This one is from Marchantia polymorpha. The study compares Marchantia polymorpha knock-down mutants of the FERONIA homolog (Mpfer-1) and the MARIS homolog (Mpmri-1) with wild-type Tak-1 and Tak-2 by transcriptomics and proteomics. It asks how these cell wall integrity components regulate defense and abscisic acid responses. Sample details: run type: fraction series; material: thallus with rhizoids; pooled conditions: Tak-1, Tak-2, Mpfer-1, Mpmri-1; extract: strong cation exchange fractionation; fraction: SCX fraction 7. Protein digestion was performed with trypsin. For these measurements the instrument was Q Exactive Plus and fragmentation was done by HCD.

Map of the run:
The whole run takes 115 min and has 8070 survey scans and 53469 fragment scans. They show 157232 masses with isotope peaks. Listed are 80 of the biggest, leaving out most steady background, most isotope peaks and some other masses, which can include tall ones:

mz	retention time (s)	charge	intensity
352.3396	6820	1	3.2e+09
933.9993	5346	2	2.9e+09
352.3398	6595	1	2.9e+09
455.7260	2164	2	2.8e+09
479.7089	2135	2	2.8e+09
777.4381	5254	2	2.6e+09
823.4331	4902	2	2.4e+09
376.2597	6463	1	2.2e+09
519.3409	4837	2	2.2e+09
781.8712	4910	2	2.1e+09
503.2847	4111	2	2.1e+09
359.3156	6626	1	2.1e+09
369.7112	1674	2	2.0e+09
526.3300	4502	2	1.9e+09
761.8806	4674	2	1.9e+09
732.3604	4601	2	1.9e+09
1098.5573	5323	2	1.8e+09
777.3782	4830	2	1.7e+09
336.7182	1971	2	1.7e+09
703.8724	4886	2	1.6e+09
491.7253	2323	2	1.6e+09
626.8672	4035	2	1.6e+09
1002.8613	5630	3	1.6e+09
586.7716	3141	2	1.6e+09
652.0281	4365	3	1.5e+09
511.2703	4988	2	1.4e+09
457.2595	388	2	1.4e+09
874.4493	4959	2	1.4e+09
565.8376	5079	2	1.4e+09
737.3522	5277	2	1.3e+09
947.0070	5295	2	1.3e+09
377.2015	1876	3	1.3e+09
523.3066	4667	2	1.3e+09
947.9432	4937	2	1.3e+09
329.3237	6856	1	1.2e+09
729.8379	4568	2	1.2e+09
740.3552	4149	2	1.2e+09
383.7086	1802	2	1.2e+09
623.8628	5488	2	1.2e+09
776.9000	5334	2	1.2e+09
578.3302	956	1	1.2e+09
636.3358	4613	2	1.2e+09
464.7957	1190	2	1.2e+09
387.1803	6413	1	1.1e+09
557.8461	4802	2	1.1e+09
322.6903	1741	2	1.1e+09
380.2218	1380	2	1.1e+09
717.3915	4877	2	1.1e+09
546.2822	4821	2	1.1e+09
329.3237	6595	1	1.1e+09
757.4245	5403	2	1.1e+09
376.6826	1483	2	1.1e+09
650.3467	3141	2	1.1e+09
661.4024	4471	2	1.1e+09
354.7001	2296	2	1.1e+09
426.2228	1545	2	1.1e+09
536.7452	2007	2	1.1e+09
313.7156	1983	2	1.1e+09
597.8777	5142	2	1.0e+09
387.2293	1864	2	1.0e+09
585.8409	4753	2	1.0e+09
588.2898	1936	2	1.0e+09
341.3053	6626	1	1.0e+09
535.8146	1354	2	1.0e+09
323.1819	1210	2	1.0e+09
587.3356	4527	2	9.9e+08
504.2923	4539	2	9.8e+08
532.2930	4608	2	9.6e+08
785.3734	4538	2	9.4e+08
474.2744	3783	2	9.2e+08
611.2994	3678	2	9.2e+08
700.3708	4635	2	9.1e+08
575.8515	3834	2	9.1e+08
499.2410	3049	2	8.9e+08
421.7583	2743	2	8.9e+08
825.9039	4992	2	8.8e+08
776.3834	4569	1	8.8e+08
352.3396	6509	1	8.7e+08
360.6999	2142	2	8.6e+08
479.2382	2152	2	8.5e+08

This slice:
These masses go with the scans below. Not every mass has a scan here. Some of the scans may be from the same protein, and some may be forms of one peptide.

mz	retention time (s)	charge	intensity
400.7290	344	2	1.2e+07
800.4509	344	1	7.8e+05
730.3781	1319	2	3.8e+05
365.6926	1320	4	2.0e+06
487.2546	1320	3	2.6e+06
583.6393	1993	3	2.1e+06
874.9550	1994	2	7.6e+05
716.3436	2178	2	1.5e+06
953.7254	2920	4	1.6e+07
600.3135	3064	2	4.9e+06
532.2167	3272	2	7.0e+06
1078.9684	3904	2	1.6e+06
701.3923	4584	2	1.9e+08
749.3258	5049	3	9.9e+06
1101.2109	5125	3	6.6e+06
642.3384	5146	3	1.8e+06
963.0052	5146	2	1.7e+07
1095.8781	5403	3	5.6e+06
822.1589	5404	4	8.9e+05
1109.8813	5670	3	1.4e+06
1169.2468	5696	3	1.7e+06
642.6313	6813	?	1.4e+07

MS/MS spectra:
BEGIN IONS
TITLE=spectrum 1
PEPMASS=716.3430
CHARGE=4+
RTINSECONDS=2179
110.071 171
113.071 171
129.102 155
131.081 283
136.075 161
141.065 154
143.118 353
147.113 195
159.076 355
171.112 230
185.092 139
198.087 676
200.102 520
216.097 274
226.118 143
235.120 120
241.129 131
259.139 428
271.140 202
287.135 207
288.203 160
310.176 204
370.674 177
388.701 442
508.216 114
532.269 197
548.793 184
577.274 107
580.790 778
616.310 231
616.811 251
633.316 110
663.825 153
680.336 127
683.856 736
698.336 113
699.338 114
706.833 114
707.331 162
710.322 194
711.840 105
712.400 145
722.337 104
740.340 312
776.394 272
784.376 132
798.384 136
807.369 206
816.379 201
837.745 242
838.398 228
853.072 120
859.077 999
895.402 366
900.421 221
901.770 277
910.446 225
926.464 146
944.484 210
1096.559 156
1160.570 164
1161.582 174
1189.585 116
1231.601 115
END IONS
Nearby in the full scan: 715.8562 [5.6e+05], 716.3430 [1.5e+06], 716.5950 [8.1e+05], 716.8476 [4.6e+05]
Peptide call: GTGAPQGTHGGAGTAGVSAHGSTPAPM(+15.99)GGISAK via the M+1 peak - 70% / GTGAPQ(+0.98)GTHGGAGTAGVSAHGSTPAPM(+15.99)GGISAK - 15%
The extra dalton could be deamidation or an isotope peak.
Peak annotations (first sequence): 147.11 -> y1 | 776.39 -> y8 | 388.70 -> y8++ | 944.48 -> y10 | 1189.59 -> y13 | 663.83 -> y14++ | 699.34 -> y15++ | 859.08 -> y29+++ | 901.77 -> y31+++ | 159.08 -> b2 | 216.10 -> b3 | 287.14 -> b4 | 807.37 -> b9 | 577.27 -> b21+++ | 853.07 -> b30+++ | 129.10 -> y1-H2O | 712.40 -> y8-CH4SO | 141.07 -> b2-H2O | 198.09 -> b3-H2O | 131.08 -> a2 | 259.14 -> a4 | 711.84 -> prec-NH3++++ | 226.12 -> GAP internal | 110.07 -> imm. H

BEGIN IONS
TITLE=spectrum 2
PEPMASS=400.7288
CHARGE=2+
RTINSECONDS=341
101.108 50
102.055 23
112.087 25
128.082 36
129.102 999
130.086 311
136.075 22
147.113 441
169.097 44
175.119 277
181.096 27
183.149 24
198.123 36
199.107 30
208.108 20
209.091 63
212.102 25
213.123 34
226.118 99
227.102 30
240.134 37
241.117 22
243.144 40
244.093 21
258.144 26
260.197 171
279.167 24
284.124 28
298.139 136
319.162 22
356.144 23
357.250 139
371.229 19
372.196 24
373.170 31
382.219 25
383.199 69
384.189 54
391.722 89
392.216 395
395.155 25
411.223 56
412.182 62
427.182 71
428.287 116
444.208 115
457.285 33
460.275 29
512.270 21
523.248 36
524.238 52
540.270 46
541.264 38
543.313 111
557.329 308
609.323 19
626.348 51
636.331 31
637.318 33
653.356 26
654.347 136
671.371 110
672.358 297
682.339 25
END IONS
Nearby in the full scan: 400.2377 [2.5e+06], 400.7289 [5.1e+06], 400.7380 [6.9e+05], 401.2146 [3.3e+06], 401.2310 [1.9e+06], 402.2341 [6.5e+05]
Peptide call: KEDAPLK - 99%
Peak annotations: 147.11 -> y1 | 260.20 -> y2 | 357.25 -> y3 | 428.29 -> y4 | 543.31 -> y5 | 672.36 -> y6 | 258.14 -> b2 | 373.17 -> b3 | 444.21 -> b4 | 541.26 -> b5 | 654.35 -> b6 | 129.10 -> y1-H2O | 130.09 -> y1-NH3 | 240.13 -> b2-H2O | 241.12 -> b2-NH3 | 356.14 -> b3-NH3 | 427.18 -> b4-NH3 | 523.25 -> b5-H2O | 524.24 -> b5-NH3 | 636.33 -> b6-H2O | 637.32 -> b6-NH3 | 319.16 -> b6-NH3++ | 101.11 -> a1 | 626.35 -> a6 | 391.72 -> prec-H2O++ | 392.22 -> prec-NH3++ | 169.10 -> AP internal | 284.12 -> DAP internal | 102.06 -> imm. E

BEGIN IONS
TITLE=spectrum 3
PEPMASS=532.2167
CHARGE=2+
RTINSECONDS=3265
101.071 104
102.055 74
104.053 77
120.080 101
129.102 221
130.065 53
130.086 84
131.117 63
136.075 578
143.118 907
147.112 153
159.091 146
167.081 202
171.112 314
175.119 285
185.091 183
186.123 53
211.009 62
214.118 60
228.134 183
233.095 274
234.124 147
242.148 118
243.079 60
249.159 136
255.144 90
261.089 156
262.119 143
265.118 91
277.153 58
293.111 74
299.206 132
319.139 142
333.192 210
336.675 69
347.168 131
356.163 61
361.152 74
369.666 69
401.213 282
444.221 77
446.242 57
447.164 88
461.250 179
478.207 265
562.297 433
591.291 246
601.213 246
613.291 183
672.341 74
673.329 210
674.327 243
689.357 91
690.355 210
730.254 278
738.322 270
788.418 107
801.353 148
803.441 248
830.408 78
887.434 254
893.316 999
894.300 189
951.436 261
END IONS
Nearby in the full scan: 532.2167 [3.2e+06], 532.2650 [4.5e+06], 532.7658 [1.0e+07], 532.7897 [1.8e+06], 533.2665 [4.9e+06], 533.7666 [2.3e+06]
Peptide call: no peptide assigned
Some peaks fit a peptide that may have been co-isolated: IGGVM(+15.99)IMGDR [z=2] - 171.11 -> b2 | 175.12 -> y1 | 228.13 -> b3 | 347.17 -> y3 | 478.21 -> y4 | 591.29 -> y5 | 738.32 -> y6 | 951.44 -> y9

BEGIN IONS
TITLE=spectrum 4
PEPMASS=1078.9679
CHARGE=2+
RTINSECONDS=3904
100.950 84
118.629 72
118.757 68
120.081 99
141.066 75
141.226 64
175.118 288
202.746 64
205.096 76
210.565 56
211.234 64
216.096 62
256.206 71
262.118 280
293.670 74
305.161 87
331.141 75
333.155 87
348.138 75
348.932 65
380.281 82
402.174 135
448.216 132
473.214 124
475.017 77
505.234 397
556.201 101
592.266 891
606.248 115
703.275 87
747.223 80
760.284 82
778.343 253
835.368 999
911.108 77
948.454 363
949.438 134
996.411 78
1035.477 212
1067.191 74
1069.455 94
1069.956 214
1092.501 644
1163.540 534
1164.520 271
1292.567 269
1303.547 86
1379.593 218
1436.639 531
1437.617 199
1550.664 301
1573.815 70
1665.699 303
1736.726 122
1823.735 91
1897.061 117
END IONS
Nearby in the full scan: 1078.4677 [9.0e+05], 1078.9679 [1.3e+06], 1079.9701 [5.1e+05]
Peptide call: FGGASADNGSEAGSLGWSGGTDR via the M+1 peak - 99%
Peak annotations: 175.12 -> y1 | 448.22 -> y4 | 505.23 -> y5 | 592.27 -> y6 | 778.34 -> y7 | 835.37 -> y8 | 948.45 -> y9 | 1035.48 -> y10 | 1092.50 -> y11 | 1163.54 -> y12 | 1292.57 -> y13 | 1379.59 -> y14 | 1436.64 -> y15 | 1550.66 -> y16 | 1665.70 -> y17 | 1736.73 -> y18 | 205.10 -> b2 | 262.12 -> b3 | 333.16 -> b4 | 606.25 -> b7 | 996.41 -> y22-NH3++ | 402.17 -> b5-H2O | 473.21 -> b6-H2O | 703.28 -> b8-NH3 | 760.28 -> b9-NH3 | 1303.55 -> b15-H2O | 305.16 -> a4 | 1069.46 -> prec-H2O++ | 1069.96 -> prec-NH3++ | 216.10 -> GAS internal | 331.14 -> GWS internal | 120.08 -> imm. F

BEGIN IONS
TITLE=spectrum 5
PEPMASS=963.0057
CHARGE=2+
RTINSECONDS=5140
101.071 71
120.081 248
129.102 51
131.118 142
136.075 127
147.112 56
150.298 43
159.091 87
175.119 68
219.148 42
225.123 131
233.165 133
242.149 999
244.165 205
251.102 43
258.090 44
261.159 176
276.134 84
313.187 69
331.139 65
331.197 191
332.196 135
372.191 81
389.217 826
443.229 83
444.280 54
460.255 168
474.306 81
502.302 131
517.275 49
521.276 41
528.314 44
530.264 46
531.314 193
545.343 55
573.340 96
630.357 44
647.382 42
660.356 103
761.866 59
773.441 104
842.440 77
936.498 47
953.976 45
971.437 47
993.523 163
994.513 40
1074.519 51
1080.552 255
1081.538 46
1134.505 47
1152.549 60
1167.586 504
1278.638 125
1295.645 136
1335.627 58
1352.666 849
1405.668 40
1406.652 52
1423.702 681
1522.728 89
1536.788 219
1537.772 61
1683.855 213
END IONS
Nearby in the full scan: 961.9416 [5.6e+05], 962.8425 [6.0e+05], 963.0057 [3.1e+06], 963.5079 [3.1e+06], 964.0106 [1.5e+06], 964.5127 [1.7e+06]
Peptide call: LQFLAGQSSGYLESLSPK - 99%
Peak annotations: 147.11 -> y1 | 244.17 -> y2 | 331.20 -> y3 | 444.28 -> y4 | 531.31 -> y5 | 660.36 -> y6 | 773.44 -> y7 | 936.50 -> y8 | 993.52 -> y9 | 1080.55 -> y10 | 1167.59 -> y11 | 1295.65 -> y12 | 1352.67 -> y13 | 1423.70 -> y14 | 1536.79 -> y15 | 1683.86 -> y16 | 242.15 -> b2 | 389.22 -> b3 | 502.30 -> b4 | 573.34 -> b5 | 630.36 -> b6 | 129.10 -> y1-H2O | 313.19 -> y3-H2O | 1335.63 -> y13-NH3 | 225.12 -> b2-NH3 | 372.19 -> b3-NH3 | 474.31 -> a4 | 545.34 -> a5 | 233.17 -> FL-CO internal | 261.16 -> FL internal | 276.13 -> QF internal | 332.20 -> FLA internal | 460.26 -> QFLA internal | 101.07 -> imm. Q | 120.08 -> imm. F | 136.08 -> imm. Y

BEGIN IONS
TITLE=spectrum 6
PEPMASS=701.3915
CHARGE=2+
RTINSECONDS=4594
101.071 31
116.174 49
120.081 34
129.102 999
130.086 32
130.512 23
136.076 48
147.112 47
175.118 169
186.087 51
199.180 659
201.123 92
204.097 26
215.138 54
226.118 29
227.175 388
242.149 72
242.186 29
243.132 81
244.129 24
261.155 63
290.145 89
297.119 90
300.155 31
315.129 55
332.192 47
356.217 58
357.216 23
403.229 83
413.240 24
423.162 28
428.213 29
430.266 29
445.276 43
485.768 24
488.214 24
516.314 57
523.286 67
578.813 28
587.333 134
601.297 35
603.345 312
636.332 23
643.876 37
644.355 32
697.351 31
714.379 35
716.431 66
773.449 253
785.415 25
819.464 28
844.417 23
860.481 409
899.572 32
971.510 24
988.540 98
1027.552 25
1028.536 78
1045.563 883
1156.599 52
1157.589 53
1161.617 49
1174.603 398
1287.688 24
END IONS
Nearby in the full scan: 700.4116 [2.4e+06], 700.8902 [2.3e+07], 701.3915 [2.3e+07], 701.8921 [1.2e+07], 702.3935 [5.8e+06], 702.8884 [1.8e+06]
Peptide call: DLKPENFLLANK - 99%
Peak annotations: 147.11 -> y1 | 261.16 -> y2 | 332.19 -> y3 | 445.28 -> y4 | 819.46 -> y7 | 1045.56 -> y9 | 523.29 -> y9++ | 587.33 -> y10++ | 643.88 -> y11++ | 357.22 -> b3 | 697.35 -> b6 | 844.42 -> b7 | 129.10 -> y1-H2O | 130.09 -> y1-NH3 | 244.13 -> y2-NH3 | 1027.55 -> y9-H2O | 1028.54 -> y9-NH3 | 201.12 -> a2 | 488.21 -> PENF internal | 601.30 -> PENFL internal | 714.38 -> PENFLL internal | 120.08 -> imm. F
Apparently also in the isolation window: LLEGQSGISLIDR [z=2] - 175.12 -> y1 | 227.18 -> b2 | 290.15 -> y2 | 356.22 -> b3 | 403.23 -> y3 | 413.24 -> b4 | 516.31 -> y4 | 603.35 -> y5 | 716.43 -> y6 | 773.45 -> y7 | 860.48 -> y8 | 988.54 -> y9 | 1174.60 -> y11 | 1287.69 -> y12

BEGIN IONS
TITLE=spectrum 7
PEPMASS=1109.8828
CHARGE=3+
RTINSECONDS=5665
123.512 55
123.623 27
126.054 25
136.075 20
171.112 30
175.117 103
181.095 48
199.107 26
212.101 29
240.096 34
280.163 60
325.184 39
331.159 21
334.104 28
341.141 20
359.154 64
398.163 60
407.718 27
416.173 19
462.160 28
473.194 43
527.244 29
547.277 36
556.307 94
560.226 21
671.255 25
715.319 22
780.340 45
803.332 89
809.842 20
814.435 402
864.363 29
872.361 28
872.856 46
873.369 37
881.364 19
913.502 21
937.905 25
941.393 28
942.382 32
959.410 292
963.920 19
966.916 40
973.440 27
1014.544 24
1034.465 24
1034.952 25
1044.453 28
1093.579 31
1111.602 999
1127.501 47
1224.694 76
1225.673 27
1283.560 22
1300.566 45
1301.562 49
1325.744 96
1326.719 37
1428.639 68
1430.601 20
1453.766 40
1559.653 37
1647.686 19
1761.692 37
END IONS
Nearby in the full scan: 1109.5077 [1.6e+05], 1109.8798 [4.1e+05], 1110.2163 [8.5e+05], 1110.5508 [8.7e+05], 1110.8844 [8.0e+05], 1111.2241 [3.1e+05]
Peptide call: (+42.01)-TNTGGSENRPPFQMSDLGATLPTVPGLSAVDR - 99%
Peak annotations: 175.12 -> y1 | 547.28 -> y5 | 814.44 -> y8 | 407.72 -> y8++ | 913.50 -> y9 | 1014.54 -> y10 | 1111.60 -> y11 | 556.31 -> y11++ | 1224.69 -> y12 | 1325.74 -> y13 | 1453.77 -> y15 | 359.15 -> b3 | 416.17 -> b4 | 473.19 -> b5 | 560.23 -> b6 | 959.41 -> b9 | 1300.57 -> b12 | 1428.64 -> b13 | 1559.65 -> b14 | 780.34 -> b14++ | 881.36 -> b16++ | 937.91 -> b17++ | 1093.58 -> y11-H2O | 240.10 -> b2-H2O | 341.14 -> b3-H2O | 398.16 -> b4-H2O | 671.26 -> b7-H2O | 941.39 -> b9-H2O | 942.38 -> b9-NH3 | 1283.56 -> b12-NH3 | 872.36 -> b16-H2O++ | 872.86 -> b16-NH3++ | 331.16 -> a3 | 171.11 -> LG internal | 181.10 -> PT-H2O internal | 199.11 -> PT internal | 334.10 -> MSD internal | 462.16 -> QMSD internal | 1301.56 -> b12 iso1

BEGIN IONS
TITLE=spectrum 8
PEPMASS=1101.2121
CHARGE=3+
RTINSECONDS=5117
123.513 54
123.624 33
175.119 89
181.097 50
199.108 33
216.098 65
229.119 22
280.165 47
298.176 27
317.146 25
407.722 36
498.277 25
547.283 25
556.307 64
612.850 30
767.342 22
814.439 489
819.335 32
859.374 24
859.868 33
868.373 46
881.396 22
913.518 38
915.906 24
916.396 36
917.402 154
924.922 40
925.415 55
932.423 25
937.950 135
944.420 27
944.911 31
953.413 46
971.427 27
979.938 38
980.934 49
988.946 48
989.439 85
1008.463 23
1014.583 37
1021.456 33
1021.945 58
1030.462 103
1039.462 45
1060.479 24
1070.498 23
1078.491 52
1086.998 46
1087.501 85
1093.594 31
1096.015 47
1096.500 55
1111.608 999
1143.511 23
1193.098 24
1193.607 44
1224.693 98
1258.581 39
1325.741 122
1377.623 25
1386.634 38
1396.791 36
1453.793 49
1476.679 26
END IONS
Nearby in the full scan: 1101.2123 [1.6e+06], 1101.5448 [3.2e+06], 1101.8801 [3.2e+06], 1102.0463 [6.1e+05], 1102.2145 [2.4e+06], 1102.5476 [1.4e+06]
Relative to scan 7, this peptide measures about 26.01 Da lighter. Shared peaks include that scan's y8, y8++, y9, y11, y11++, y12, y13 and y15. Moved by the same mass, divided by the ion's charge: scan 7's b14++ to 767.34, b16++ to 868.37.
Peptide call: TNTGGSENRPPFQM(+15.99)SDLGATLPTVPGLSAVDR - 99%
Peak annotations: 175.12 -> y1 | 547.28 -> y5 | 814.44 -> y8 | 407.72 -> y8++ | 913.52 -> y9 | 1111.61 -> y11 | 556.31 -> y11++ | 1224.69 -> y12 | 612.85 -> y12++ | 1325.74 -> y13 | 1396.79 -> y14 | 1453.79 -> y15 | 1193.10 -> y23++ | 216.10 -> b2 | 317.15 -> b3 | 917.40 -> b9 | 1258.58 -> b12 | 1386.63 -> b13 | 767.34 -> b14++ | 868.37 -> b16++ | 924.92 -> b17++ | 953.41 -> b18++ | 988.95 -> b19++ | 1039.46 -> b20++ | 1096.02 -> b21++ | 1093.59 -> y11-H2O | 859.37 -> b16-H2O++ | 859.87 -> b16-NH3++ | 915.91 -> b17-H2O++ | 916.40 -> b17-NH3++ | 944.42 -> b18-H2O++ | 944.91 -> b18-NH3++ | 979.94 -> b19-H2O++ | 1030.46 -> b20-H2O++ | 1087.00 -> b21-H2O++ | 1087.50 -> b21-NH3++ | 181.10 -> PT-H2O internal | 199.11 -> PT internal | 229.12 -> DL internal | 280.17 -> PTV-H2O internal | 298.18 -> PTV internal | 989.44 -> b19++ iso1 | 1193.61 -> y23++ iso1

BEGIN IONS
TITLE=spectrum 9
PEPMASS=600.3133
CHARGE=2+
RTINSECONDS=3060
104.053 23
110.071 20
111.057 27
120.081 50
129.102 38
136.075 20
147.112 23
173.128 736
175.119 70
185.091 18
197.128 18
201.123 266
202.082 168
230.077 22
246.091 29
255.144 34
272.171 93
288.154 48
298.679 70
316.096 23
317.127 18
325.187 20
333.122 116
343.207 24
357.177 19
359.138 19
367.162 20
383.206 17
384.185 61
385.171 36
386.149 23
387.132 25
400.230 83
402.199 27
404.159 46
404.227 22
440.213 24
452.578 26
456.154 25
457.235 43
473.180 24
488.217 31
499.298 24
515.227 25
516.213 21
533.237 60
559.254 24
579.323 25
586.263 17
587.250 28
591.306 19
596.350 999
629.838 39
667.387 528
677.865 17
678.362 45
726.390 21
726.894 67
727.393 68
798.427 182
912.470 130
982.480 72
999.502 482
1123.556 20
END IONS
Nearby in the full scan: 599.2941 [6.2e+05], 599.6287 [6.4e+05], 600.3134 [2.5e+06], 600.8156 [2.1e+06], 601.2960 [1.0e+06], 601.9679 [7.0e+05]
Peptide call: SISNMAPVGAPR - 99%
Peak annotations: 175.12 -> y1 | 272.17 -> y2 | 343.21 -> y3 | 400.23 -> y4 | 499.30 -> y5 | 596.35 -> y6 | 298.68 -> y6++ | 667.39 -> y7 | 798.43 -> y8 | 912.47 -> y9 | 999.50 -> y10 | 201.12 -> b2 | 288.15 -> b3 | 402.20 -> b4 | 533.24 -> b5 | 255.14 -> y2-NH3 | 383.21 -> y4-NH3 | 579.32 -> y6-NH3 | 982.48 -> y10-NH3 | 384.19 -> b4-H2O | 385.17 -> b4-NH3 | 515.23 -> b5-H2O | 516.21 -> b5-NH3 | 586.26 -> b6-H2O | 587.25 -> b6-NH3 | 173.13 -> a2 | 591.31 -> prec-H2O++ | 197.13 -> PV internal | 202.08 -> SN internal | 246.09 -> NM internal | 317.13 -> NMA internal | 325.19 -> APVG internal | 333.12 -> SNM internal | 404.16 -> SNMA internal | 104.05 -> imm. M

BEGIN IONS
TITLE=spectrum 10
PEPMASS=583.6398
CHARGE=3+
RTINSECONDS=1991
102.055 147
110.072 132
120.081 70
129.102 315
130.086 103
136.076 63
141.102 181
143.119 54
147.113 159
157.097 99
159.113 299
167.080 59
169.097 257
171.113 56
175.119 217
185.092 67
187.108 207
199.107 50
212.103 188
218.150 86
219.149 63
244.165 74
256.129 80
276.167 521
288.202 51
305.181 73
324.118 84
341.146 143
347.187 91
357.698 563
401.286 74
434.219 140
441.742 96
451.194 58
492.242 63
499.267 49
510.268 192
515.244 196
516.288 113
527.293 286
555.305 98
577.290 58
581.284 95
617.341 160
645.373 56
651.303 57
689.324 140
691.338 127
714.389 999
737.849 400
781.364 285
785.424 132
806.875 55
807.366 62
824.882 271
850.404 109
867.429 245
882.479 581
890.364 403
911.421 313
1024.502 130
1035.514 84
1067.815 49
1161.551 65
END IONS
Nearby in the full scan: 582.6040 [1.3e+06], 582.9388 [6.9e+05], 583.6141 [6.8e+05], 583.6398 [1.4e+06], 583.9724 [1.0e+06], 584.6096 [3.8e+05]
Peptide call: KNGLNPNEPAPTNVQR - 90%
Peak annotations: 175.12 -> y1 | 516.29 -> y4 | 617.34 -> y5 | 714.39 -> y6 | 357.70 -> y6++ | 785.42 -> y7 | 882.48 -> y8 | 441.74 -> y8++ | 527.29 -> b5 | 867.43 -> b8 | 434.22 -> b8++ | 1035.51 -> b10 | 499.27 -> y4-NH3 | 510.27 -> b5-NH3 | 850.40 -> b8-NH3 | 341.15 -> PNE internal | 102.06 -> imm. E

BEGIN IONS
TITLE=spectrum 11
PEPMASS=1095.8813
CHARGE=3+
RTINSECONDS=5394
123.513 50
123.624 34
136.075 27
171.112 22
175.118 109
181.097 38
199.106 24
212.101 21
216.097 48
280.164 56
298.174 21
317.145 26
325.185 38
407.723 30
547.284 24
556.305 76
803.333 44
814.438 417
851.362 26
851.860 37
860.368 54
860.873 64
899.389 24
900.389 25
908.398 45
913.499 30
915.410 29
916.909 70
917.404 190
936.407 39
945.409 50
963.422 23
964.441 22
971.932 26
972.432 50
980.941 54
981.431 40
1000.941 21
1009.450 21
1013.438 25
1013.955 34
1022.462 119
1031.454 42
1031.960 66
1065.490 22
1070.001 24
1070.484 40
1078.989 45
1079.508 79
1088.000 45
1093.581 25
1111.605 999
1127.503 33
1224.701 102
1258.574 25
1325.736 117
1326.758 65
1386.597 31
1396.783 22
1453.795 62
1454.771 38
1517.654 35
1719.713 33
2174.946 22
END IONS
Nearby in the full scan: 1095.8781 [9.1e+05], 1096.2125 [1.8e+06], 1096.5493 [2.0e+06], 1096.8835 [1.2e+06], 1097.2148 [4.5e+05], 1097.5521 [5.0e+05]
Relative to scan 8, the neutral mass is about 15.99 Da lighter. The peaks in common include scan 8's y8++, y9, y11, y11++, y12, y13, y14 and y15. Shifted by that mass, divided by the ion's charge: that scan's b16++ to 860.37, b17++ to 916.91, b19++ to 980.94, b20++ to 1031.45, b21++ to 1088.00.
Peptide call: TNTGGSENRPPFQMSDLGATLPTVPGLSAVDR - 90%
Peak annotations: 175.12 -> y1 | 547.28 -> y5 | 814.44 -> y8 | 407.72 -> y8++ | 913.50 -> y9 | 1111.61 -> y11 | 556.31 -> y11++ | 1224.70 -> y12 | 1325.74 -> y13 | 1396.78 -> y14 | 1453.80 -> y15 | 216.10 -> b2 | 317.15 -> b3 | 917.40 -> b9 | 1258.57 -> b12 | 1719.71 -> b16 | 860.37 -> b16++ | 916.91 -> b17++ | 980.94 -> b19++ | 1031.45 -> b20++ | 1088.00 -> b21++ | 899.39 -> b9-H2O | 851.36 -> b16-H2O++ | 851.86 -> b16-NH3++ | 908.40 -> b17-NH3++ | 936.41 -> b18-H2O++ | 971.93 -> b19-H2O++ | 972.43 -> b19-NH3++ | 1022.46 -> b20-H2O++ | 1078.99 -> b21-H2O++ | 171.11 -> LG internal | 181.10 -> PT-H2O internal | 199.11 -> PT internal | 280.16 -> PTV-H2O internal | 298.17 -> PTV internal | 860.87 -> b16++ iso1 | 900.39 -> b9-H2O iso1 | 1031.96 -> b20++ iso1

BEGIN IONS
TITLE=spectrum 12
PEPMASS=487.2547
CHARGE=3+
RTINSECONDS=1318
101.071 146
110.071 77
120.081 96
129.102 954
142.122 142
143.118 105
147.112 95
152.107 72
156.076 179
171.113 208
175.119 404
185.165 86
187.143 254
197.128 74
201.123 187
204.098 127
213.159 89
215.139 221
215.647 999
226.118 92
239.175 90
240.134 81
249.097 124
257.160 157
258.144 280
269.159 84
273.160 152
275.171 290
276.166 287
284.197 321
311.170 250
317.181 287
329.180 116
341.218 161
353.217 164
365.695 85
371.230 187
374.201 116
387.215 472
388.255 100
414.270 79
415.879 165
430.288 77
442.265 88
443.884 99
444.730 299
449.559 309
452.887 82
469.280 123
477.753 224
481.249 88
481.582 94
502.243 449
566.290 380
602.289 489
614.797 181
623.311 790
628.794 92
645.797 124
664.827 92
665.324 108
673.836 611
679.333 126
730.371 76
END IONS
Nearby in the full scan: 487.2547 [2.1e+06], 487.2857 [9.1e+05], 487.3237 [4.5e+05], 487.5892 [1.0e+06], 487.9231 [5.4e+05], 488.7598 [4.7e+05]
Peptide call: LTNKDDVEDVRR - 99%
Peak annotations: 175.12 -> y1 | 430.29 -> y3 | 215.65 -> y3++ | 273.16 -> y4++ | 387.22 -> y6++ | 444.73 -> y7++ | 502.24 -> y8++ | 566.29 -> y9++ | 623.31 -> y10++ | 415.88 -> y10+++ | 673.84 -> y11++ | 449.56 -> y11+++ | 215.14 -> b2 | 329.18 -> b3 | 614.80 -> y10-NH3++ | 664.83 -> y11-H2O++ | 665.32 -> y11-NH3++ | 197.13 -> b2-H2O | 311.17 -> b3-H2O | 187.14 -> a2 | 481.25 -> prec-H2O+++ | 481.58 -> prec-NH3+++

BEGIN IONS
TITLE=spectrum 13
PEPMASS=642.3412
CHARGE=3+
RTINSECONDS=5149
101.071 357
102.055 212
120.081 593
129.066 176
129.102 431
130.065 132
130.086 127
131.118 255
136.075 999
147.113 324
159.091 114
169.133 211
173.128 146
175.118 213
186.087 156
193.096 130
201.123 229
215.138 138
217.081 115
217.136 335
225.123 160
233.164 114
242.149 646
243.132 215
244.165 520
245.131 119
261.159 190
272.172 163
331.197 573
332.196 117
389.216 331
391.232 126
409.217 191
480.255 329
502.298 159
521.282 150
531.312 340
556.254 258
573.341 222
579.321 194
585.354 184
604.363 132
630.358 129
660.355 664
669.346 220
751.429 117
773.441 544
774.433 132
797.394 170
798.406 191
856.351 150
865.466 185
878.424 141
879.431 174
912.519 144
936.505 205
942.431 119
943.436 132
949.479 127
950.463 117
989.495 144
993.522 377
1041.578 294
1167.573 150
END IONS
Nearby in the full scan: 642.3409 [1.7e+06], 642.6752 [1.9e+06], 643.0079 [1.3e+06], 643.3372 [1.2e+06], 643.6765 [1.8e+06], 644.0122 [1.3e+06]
The same neutral mass as scan 5, in a different charge state and at about the same time. Shared peaks include that scan's y2, y3, y5, y6, y7, y8, y9 and y11.
Peptide call: LQFLAGQSSGYLESLSPK - 99%
Peak annotations: 147.11 -> y1 | 244.17 -> y2 | 331.20 -> y3 | 531.31 -> y5 | 660.36 -> y6 | 773.44 -> y7 | 936.51 -> y8 | 993.52 -> y9 | 1167.57 -> y11 | 242.15 -> b2 | 389.22 -> b3 | 502.30 -> b4 | 573.34 -> b5 | 630.36 -> b6 | 989.50 -> b10 | 129.10 -> y1-H2O | 130.09 -> y1-NH3 | 225.12 -> b2-NH3 | 129.07 -> AG internal | 173.13 -> SL-CO internal | 186.09 -> GQ internal | 201.12 -> SL internal | 215.14 -> LE-CO internal | 217.08 -> ES internal | 233.16 -> FL-CO internal | 243.13 -> LE internal | 261.16 -> FL internal | 332.20 -> FLA internal | 101.07 -> imm. Q | 102.06 -> imm. E | 120.08 -> imm. F | 136.08 -> imm. Y

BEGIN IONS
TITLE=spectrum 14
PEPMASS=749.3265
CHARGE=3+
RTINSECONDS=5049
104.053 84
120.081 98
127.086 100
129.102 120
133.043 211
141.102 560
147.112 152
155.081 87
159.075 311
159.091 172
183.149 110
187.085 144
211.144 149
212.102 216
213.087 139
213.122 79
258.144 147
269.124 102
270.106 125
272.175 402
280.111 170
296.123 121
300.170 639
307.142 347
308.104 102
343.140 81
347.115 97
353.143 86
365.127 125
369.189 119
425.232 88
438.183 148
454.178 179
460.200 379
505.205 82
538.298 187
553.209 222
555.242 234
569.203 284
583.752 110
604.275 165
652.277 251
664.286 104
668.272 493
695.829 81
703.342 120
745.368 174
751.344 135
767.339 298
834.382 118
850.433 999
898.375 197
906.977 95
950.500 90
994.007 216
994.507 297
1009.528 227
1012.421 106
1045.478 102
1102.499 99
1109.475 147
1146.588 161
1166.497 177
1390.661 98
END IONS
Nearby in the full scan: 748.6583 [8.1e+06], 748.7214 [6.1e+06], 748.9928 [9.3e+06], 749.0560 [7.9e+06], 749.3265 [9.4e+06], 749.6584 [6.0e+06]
Peptide call: no peptide assigned
Some peaks fit a peptide that may have been co-isolated: TGVSSLPIVDEHGSLVDIYSR [z=3] - 159.08 -> b2 | 258.14 -> b3 | 538.30 -> y4 | 1009.53 -> y9 | 1146.59 -> y10 | 1390.66 -> y12

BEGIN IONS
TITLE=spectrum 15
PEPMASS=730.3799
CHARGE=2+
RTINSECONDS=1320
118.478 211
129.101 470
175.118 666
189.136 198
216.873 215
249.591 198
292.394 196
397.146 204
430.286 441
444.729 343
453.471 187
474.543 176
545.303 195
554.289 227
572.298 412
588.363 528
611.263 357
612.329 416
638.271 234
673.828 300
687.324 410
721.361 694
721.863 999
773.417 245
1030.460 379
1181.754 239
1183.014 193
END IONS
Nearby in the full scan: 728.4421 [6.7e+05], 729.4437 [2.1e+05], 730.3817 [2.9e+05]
The same neutral mass as scan 12, in a different charge state and at about the same time. Recurring here: that scan's y1, y3, y7++ and y11++.
Peptide call: LTNKDDVEDVRR - 90%
Peak annotations: 175.12 -> y1 | 430.29 -> y3 | 545.30 -> y4 | 773.42 -> y6 | 444.73 -> y7++ | 673.83 -> y11++ | 572.30 -> b5 | 687.32 -> b6 | 1030.46 -> b9 | 554.29 -> b5-H2O | 721.36 -> prec-H2O++ | 721.86 -> prec-NH3++

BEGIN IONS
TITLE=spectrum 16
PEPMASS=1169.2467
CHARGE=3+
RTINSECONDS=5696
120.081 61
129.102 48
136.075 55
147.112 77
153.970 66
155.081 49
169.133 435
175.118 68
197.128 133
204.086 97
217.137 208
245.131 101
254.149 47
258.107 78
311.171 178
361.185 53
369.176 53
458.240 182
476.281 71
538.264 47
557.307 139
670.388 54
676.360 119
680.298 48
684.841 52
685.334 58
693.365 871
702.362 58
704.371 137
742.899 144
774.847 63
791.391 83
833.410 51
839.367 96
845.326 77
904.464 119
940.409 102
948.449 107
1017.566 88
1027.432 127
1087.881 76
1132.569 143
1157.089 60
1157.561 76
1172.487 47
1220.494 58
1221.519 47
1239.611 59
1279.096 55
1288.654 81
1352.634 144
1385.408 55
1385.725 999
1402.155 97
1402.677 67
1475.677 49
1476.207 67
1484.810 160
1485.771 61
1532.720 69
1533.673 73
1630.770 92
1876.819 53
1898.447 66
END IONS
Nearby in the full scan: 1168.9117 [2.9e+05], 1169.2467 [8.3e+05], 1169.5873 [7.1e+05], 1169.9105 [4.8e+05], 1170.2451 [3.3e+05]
Peptide call: LMPVNFVFEDGSEAQQEVVPGVDILDAESNKK via the M+1 peak - 98%
Peak annotations: 147.11 -> y1 | 476.28 -> y4 | 676.36 -> y6 | 791.39 -> y7 | 904.46 -> y8 | 1017.57 -> y9 | 1132.57 -> y10 | 1288.65 -> y12 | 1385.73 -> y13 | 693.37 -> y13++ | 1484.81 -> y14 | 742.90 -> y14++ | 1157.09 -> y22++ | 1279.10 -> y24++ | 1352.63 -> y25++ | 1532.72 -> y28++ | 1630.77 -> y30++ | 245.13 -> b2 | 702.36 -> b6 | 129.10 -> y1-H2O | 684.84 -> y13-NH3++ | 538.26 -> b5-NH3 | 685.33 -> b6-NH3 | 217.14 -> a2 | 155.08 -> PG internal | 169.13 -> PV-CO internal | 197.13 -> PV internal | 254.15 -> VPG internal | 258.11 -> QE internal | 311.17 -> PVN internal | 361.19 -> VNF internal | 369.18 -> PGVD internal | 458.24 -> PVNF internal | 557.31 -> PVNFV internal | 704.37 -> PVNFVF internal | 120.08 -> imm. F

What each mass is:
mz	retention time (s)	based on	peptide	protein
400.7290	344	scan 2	KEDAPLK	non-specific serine/threonine protein kinase (A0AAF6B3G4)
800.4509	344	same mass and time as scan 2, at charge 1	KEDAPLK	non-specific serine/threonine protein kinase (A0AAF6B3G4)
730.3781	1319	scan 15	LTNKDDVEDVRR	non-specific serine/threonine protein kinase (A0AAF6B3G4)
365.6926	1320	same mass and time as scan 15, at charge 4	LTNKDDVEDVRR	non-specific serine/threonine protein kinase (A0AAF6B3G4)
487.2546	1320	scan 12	LTNKDDVEDVRR	non-specific serine/threonine protein kinase (A0AAF6B3G4)
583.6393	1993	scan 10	KNGLNPNEPAPTNVQR	non-specific serine/threonine protein kinase (A0AAF6B3G4)
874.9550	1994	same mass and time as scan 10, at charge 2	KNGLNPNEPAPTNVQR	non-specific serine/threonine protein kinase (A0AAF6B3G4)
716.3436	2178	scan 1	GTGAPQGTHGGAGTAGVSAHGSTPAPM(+15.99)GGISAK via the M+1 peak (uncertain)	non-specific serine/threonine protein kinase (A0AAF6B3G4)
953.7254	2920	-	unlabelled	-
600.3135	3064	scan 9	SISNMAPVGAPR	non-specific serine/threonine protein kinase (A0AAF6B3G4)
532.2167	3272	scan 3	unlabelled	-
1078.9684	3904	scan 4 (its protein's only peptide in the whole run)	FGGASADNGSEAGSLGWSGGTDR via the M+1 peak	CAF17 C-terminal domain-containing protein (A0A176WJW9) (rests on one peptide)
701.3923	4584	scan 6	DLKPENFLLANK	non-specific serine/threonine protein kinase (A0AAF6B3G4)
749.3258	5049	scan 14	unlabelled	-
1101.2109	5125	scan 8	TNTGGSENRPPFQM(+15.99)SDLGATLPTVPGLSAVDR	Nucleosome assembly protein (A0AAF6BT83)
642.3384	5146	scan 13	LQFLAGQSSGYLESLSPK	Nucleosome assembly protein (A0AAF6BT83)
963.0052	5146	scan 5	LQFLAGQSSGYLESLSPK	Nucleosome assembly protein (A0AAF6BT83)
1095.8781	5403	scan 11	TNTGGSENRPPFQMSDLGATLPTVPGLSAVDR	Nucleosome assembly protein (A0AAF6BT83)
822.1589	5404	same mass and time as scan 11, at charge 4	TNTGGSENRPPFQMSDLGATLPTVPGLSAVDR	Nucleosome assembly protein (A0AAF6BT83)
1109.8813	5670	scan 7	(+42.01)-TNTGGSENRPPFQMSDLGATLPTVPGLSAVDR	Nucleosome assembly protein (A0AAF6BT83)
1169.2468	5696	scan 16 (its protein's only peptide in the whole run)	LMPVNFVFEDGSEAQQEVVPGVDILDAESNKK via the M+1 peak	CAF17 C-terminal domain-containing protein (A0A176WJW9) (rests on one peptide)
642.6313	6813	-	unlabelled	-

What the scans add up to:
- Scans 1, 2, 6, 9, 10, 12 and 15: 6 peptides of non-specific serine/threonine protein kinase (Mp_3g22080, A0AAF6B3G4). These scans cover residues 12-60, 117-128, 205-223 and 532-543 of its 548 residues.
- Scans 4 and 16: 2 peptides of CAF17 C-terminal domain-containing protein (AXG93_3822s1140, A0A176WJW9). These scans cover residues 262-284 and 394-425 of its 488 residues.
- Scans 5, 7, 8, 11 and 13: 2 peptides of Nucleosome assembly protein (Mp_6g17990, A0AAF6BT83). These scans cover residues 2-33 and 44-61 of its 400 residues.